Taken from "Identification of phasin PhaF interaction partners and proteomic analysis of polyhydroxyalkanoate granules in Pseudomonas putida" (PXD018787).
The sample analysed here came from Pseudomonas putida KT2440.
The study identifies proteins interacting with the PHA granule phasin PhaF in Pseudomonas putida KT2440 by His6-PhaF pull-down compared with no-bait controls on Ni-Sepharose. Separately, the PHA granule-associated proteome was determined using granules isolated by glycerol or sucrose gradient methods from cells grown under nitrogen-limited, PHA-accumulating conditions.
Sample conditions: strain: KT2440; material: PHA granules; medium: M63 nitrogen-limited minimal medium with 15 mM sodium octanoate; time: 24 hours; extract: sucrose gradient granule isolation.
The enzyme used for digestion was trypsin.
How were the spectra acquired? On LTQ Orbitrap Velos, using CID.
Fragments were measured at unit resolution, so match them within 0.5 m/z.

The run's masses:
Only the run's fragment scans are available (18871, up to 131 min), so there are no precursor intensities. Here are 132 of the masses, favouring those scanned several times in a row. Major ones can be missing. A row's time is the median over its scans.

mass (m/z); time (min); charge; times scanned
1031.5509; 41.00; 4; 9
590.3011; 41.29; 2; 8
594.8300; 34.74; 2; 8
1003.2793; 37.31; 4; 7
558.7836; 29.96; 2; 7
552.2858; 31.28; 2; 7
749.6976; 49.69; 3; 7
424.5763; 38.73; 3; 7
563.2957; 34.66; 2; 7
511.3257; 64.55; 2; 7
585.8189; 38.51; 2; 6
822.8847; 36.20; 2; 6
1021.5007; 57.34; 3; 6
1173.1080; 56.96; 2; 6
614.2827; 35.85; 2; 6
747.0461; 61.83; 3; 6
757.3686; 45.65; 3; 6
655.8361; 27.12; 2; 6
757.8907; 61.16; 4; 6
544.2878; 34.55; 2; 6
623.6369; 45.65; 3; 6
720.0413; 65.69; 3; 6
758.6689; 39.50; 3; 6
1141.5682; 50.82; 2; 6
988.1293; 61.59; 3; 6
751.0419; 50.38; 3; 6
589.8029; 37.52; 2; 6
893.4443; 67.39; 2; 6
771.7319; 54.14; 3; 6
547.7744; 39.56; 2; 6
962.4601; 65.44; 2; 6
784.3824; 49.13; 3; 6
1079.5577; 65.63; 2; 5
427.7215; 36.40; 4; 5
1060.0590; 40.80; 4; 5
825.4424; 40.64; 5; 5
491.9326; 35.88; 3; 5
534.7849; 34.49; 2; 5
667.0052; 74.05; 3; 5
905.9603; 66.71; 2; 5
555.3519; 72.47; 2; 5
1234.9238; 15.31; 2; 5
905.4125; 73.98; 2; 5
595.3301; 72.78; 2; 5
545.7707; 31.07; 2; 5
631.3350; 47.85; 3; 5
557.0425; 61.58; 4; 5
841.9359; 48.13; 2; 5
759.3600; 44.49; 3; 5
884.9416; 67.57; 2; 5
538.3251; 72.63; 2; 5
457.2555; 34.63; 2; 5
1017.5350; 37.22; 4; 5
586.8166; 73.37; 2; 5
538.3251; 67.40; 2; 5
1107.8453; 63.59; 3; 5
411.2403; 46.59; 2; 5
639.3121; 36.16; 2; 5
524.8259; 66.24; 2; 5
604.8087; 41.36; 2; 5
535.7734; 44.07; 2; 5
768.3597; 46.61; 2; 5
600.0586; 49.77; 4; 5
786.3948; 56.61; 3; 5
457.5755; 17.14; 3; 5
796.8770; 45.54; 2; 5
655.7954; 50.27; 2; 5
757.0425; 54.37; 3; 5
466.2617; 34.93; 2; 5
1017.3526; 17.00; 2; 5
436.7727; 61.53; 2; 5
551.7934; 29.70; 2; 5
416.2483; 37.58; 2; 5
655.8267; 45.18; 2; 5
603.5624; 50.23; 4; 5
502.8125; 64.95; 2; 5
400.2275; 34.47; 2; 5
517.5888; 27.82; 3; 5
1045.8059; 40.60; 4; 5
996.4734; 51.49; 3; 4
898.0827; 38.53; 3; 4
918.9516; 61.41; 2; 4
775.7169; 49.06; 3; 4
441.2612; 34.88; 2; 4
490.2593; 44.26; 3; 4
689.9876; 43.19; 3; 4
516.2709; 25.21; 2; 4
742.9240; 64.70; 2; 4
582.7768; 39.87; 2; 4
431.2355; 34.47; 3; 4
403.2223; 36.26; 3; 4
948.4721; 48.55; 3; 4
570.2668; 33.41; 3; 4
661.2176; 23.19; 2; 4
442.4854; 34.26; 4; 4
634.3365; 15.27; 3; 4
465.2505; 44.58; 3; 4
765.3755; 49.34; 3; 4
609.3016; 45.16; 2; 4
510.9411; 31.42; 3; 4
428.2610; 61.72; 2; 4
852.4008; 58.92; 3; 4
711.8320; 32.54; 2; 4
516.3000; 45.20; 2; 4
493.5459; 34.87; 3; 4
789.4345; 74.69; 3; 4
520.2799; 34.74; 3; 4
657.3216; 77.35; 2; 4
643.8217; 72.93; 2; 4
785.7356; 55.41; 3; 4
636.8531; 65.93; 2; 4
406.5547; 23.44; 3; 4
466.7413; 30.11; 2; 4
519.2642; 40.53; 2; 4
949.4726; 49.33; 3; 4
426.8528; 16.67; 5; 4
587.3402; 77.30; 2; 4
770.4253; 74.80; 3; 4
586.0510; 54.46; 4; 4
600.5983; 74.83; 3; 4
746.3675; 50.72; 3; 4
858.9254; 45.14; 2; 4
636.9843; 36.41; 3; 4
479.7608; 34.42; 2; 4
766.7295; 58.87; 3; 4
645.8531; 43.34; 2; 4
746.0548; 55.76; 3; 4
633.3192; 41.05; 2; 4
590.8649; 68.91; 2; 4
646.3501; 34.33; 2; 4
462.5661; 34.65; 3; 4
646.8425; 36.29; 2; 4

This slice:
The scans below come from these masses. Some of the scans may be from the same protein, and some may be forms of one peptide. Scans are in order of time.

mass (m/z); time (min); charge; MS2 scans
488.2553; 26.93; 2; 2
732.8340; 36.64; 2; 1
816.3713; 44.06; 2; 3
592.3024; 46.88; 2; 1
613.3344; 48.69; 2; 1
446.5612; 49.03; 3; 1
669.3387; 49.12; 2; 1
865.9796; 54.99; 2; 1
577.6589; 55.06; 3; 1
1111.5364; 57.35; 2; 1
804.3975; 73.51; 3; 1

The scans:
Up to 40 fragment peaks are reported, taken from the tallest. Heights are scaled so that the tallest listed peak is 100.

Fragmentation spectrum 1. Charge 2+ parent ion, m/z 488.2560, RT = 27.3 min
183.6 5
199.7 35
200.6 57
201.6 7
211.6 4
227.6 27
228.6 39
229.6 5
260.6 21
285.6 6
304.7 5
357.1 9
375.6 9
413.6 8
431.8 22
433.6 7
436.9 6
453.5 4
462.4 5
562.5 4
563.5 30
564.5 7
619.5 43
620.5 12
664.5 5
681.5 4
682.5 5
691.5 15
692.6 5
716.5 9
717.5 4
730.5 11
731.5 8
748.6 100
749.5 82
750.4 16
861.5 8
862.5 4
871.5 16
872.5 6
Fragment ions:
a2 200.6
b2 228.6
y2 260.6
y3 375.6
b4 413.6
y5 563.5
y5 isotope 564.5
y6 691.5
y6 isotope 692.6
b7 716.5
b7 isotope 717.5
y7-H2O 730.5
y7 748.6
Proposed peptide: NLGQSTDLK
Estimated probability: 99%
Protein: Amino-acid ABC transporter-binding protein YhdW (yhdW, Q88NB5)

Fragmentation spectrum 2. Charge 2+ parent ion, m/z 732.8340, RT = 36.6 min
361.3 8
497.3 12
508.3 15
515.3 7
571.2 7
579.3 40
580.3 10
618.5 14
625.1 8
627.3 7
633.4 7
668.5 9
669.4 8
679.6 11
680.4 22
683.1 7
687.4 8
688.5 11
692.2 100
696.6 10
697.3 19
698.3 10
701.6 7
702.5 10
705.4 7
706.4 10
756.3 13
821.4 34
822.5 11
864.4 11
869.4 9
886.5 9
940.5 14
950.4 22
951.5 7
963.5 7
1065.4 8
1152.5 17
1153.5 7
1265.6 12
Fragment ions:
y3 361.3
b5-H2O 497.3
y4 508.3
b5 515.3
y5 579.3
y5 isotope 580.3
b6-NH3 627.3
y11 2+ 633.4
y6 692.2
b7-NH3 756.3
y7 821.4
y7 isotope 822.5
b8-NH3 869.4
b8 886.5
b9-NH3 940.5
y8 950.4
y8 isotope 951.5
y9 1065.4
y10 1152.5
y10 isotope 1153.5
y11 1265.6
Proposed peptide: QALSDEEIAM(ox)ADR
Estimated probability: 99%
Protein: Uncharacterized protein (PP_3441, Q88HB9)

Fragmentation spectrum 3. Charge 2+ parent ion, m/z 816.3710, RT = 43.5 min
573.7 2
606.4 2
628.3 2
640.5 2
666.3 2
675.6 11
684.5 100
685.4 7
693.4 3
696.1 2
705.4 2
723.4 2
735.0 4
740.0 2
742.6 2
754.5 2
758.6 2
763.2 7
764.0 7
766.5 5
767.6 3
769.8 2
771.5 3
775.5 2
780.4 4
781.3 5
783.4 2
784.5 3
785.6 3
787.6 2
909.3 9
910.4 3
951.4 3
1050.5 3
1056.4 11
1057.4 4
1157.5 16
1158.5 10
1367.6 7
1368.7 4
Fragment ions:
y12-H2O 2+ 675.6
y12 2+ 684.5
b6-H2O 705.4
b6 723.4
y13 2+ 735.0
y8 909.3
y8 isotope 910.4
y9 1056.4
y9 isotope 1057.4
y10 1157.5
y10 isotope 1158.5
y12 1367.6
y12 isotope 1368.7
Proposed peptide: YTPITFDTSD(cam)ESAK
Estimated probability: 35%
Close rivals: YTPITFDTSDE(cam)SAK, probability 30%
The site of the modification is ambiguous.
Protein: Amino-acid ABC transporter-binding protein YhdW (yhdW, Q88NB5), if the peptide is right

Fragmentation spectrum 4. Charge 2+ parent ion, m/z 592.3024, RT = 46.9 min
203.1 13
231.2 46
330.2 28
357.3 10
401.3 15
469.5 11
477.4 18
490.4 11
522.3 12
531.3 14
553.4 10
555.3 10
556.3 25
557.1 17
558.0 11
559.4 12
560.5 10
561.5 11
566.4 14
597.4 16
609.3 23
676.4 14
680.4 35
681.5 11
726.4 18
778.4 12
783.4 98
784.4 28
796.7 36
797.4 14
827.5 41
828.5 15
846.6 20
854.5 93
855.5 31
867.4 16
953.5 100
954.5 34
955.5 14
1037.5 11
Fragment ions:
a2 203.1
b2 231.2
b3 330.2
b4 401.3
y9 2+ 477.4
y4-H2O 522.3
y5 597.4
y6 726.4
y7 783.4
y7 isotope 784.4
y8 854.5
y8 isotope 855.5
y9 953.5
y9 isotope 954.5
b10 1037.5
Proposed peptide: TEVAGEGFFVK
Estimated probability: 99%
Protein: Lipopolysaccharide core heptose(I) kinase (waaP, Q88QZ0)

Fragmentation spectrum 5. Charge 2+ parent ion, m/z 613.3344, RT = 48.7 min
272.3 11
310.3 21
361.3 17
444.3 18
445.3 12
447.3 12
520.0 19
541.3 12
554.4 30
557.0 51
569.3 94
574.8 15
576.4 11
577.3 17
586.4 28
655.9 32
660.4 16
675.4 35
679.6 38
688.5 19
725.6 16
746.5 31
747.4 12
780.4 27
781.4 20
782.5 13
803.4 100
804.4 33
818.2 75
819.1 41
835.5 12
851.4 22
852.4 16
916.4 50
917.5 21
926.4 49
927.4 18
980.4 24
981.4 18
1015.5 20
Fragment ions:
b3 310.3
y2 361.3
y10 2+ 557.0
y5 675.4
y6 746.5
y6 isotope 747.4
y7 803.4
y7 isotope 804.4
y8 916.4
y8 isotope 917.5
y9 1015.5
Proposed peptide: LPVLGAGQEWR
Estimated probability: 99%
Protein: Lipopolysaccharide core heptose(I) kinase (waaP, Q88QZ0)

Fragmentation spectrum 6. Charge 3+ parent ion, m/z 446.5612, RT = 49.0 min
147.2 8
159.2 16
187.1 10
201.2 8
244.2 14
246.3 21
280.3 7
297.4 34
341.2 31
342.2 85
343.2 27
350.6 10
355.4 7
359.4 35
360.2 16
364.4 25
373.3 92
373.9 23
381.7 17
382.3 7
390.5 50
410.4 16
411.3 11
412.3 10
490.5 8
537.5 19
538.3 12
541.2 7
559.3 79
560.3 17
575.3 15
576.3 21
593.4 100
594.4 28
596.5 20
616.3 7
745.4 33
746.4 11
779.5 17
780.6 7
Fragment ions:
y1 147.2
Imm-W 159.2
y2 246.3
b5 2+ 280.3
y5 2+ 297.4
y3 359.4
b6-H2O 2+ 364.4
b6 2+ 373.3
y6 2+ 390.5
b8 2+ 490.5
b5-H2O 541.2
b5 559.3
b5 isotope 560.3
y5 593.4
y5 isotope 594.4
b10 2+ or y10-H2O 2+ 596.5
b6 745.4
b6 isotope 746.4
y6 779.5
y6 isotope 780.6
Proposed peptide: KGDEEWFSIVK
Estimated probability: 99%
Protein: Amino-acid ABC transporter-binding protein YhdW (yhdW, Q88NB5)

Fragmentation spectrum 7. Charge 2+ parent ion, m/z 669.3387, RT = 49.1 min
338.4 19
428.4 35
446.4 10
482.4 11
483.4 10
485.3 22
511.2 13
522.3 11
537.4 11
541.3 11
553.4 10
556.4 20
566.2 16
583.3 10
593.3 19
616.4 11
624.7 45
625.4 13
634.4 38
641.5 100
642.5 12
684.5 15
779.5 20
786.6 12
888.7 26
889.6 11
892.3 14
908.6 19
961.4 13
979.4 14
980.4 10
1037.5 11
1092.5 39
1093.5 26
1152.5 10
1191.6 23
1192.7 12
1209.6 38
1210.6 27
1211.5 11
Fragment ions:
y4-H2O 428.4
y4 446.4
b5-H2O 541.3
y5 593.3
y6 779.5
b7 892.3
y7 908.6
b8-H2O 961.4
b8 979.4
b8 isotope 980.4
y8 1037.5
b9 1092.5
b9 isotope 1093.5
y9 1152.5
b10 1191.6
b10 isotope 1192.7
y10 1209.6
y10 isotope 1210.6
Proposed peptide: KGDEEWFSIVK
Estimated probability: 99%
Protein: Amino-acid ABC transporter-binding protein YhdW (yhdW, Q88NB5)

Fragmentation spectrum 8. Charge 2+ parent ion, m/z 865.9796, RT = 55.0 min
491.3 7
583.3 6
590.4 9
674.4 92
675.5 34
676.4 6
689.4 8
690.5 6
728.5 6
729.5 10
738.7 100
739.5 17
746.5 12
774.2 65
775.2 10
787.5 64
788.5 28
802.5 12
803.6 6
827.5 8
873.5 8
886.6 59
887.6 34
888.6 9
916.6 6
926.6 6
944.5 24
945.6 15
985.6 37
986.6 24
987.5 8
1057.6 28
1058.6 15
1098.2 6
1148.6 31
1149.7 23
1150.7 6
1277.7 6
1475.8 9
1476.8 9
Fragment ions:
b6 583.3
y6 674.4
y6 isotope 675.5
b7-H2O 728.5
y13-H2O 2+ 729.5
y13 2+ 738.7
b7 746.5
y14 2+ 774.2
y7 787.5
y7 isotope 788.5
b8-H2O 827.5
y8 886.6
y8 isotope 887.6
a9 916.6
b9-H2O 926.6
b9 944.5
b9 isotope 945.6
y9 985.6
y9 isotope 986.6
b10 1057.6
b10 isotope 1058.6
y10 1148.6
y10 isotope 1149.7
y11 1277.7
y13 1475.8
y13 isotope 1476.8
Proposed peptide: LAAPTEYVVLPETISK
Estimated probability: 99%
Protein: Amino-acid ABC transporter-binding protein YhdW (yhdW, Q88NB5)

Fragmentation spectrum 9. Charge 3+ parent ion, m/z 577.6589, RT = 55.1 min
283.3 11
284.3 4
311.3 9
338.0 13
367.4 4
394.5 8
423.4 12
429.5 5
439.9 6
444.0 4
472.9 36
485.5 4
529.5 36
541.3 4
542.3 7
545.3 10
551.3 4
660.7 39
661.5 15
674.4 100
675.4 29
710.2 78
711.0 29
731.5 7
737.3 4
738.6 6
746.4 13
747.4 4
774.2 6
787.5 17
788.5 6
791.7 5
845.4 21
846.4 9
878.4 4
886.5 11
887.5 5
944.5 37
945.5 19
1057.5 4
The same neutral mass as scan 8, in a different charge state and at about the same time. The peaks in common include that scan's b7, b9, b10, y6, y7, y8, y13 2+ and y14 2+.
Fragment ions:
y6 2+ 338.0
y7 2+ 394.5
b8 2+ 423.4
y8 2+ 444.0
b9 2+ 472.9
b10 2+ 529.5
y6 674.4
y6 isotope 675.4
y13 2+ 738.6
b7 746.4
b7 isotope 747.4
y14 2+ 774.2
y7 787.5
y7 isotope 788.5
b8 845.4
b8 isotope 846.4
y8 886.5
y8 isotope 887.5
b9 944.5
b9 isotope 945.5
b10 1057.5
Proposed peptide: LAAPTEYVVLPETISK
Estimated probability: 90%
Protein: Amino-acid ABC transporter-binding protein YhdW (yhdW, Q88NB5)

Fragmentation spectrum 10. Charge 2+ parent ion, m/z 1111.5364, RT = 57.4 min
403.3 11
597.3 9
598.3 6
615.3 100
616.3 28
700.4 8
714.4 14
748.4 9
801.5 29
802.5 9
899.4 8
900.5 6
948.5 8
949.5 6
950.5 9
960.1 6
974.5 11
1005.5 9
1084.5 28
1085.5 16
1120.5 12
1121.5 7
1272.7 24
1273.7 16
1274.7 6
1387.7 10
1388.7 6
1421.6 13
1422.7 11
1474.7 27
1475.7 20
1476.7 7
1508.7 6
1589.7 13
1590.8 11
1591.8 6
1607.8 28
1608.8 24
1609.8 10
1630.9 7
Fragment ions:
y4 403.3
y6-H2O 597.3
y6 615.3
y6 isotope 616.3
y7 714.4
b7 748.4
y8 801.5
y8 isotope 802.5
y9 948.5
y9 isotope 949.5
b9 950.5
y19 2+ 960.1
y10 1005.5
y11-H2O 1084.5
b11 1120.5
b11 isotope 1121.5
y13 1272.7
y13 isotope 1273.7
y14 1387.7
y14 isotope 1388.7
b14 1421.6
b14 isotope 1422.7
y15 1474.7
y15 isotope 1475.7
b15 1508.7
b16-H2O 1589.7
b16 1607.8
b16 isotope 1608.8
y17 1630.9
Proposed peptide: GFVQC(cam)GVSDGLPGFSVPDAQGK
Estimated probability: 90%
Protein: Amino-acid ABC transporter-binding protein YhdW (yhdW, Q88NB5)

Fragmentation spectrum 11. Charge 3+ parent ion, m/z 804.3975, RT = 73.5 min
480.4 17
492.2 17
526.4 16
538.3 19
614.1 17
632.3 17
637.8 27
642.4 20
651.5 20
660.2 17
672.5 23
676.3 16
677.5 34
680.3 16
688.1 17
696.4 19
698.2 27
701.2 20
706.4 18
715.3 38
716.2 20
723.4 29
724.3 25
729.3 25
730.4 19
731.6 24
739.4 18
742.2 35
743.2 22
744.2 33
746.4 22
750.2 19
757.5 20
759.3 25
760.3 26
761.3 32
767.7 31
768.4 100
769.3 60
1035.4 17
Fragment ions:
y11 2+ 637.8
b7 660.2
y6 677.5
b14 2+ 731.6
Proposed peptide: DAGM(ox)GLVFAGVTYYDGVGFLVNK with an M+2 precursor
Estimated probability: 45%
Protein: Amino-acid ABC transporter-binding protein YhdW (yhdW, Q88NB5), if the peptide is right

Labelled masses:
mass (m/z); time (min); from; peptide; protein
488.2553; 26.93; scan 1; NLGQSTDLK; yhdW
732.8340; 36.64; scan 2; QALSDEEIAM(ox)ADR; Uncharacterized protein (Q88HB9)
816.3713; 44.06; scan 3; YTPITFDTSD(cam)ESAK (only a guess); yhdW, if the peptide is right
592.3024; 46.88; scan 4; TEVAGEGFFVK; waaP
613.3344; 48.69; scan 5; LPVLGAGQEWR; waaP
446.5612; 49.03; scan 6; KGDEEWFSIVK; yhdW
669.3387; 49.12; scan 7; KGDEEWFSIVK; yhdW
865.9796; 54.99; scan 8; LAAPTEYVVLPETISK; yhdW
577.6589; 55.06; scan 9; LAAPTEYVVLPETISK; yhdW
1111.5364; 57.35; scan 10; GFVQC(cam)GVSDGLPGFSVPDAQGK; yhdW
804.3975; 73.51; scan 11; DAGM(ox)GLVFAGVTYYDGVGFLVNK with an M+2 precursor (only a guess); yhdW, if the peptide is right

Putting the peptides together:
- Scans 1, 6, 7, 8, 9 and 10: 4 peptides of Amino-acid ABC transporter-binding protein YhdW (yhdW, Q88NB5). These scans cover residues 36-57, 210-225, 234-244 and 313-321 of its 342 residues. Scans 3 and 11 may belong here too.
- Scans 4 and 5: 2 peptides of Lipopolysaccharide core heptose(I) kinase (waaP, Q88QZ0). These scans cover residues 41-51 and 70-80 of its 268 residues.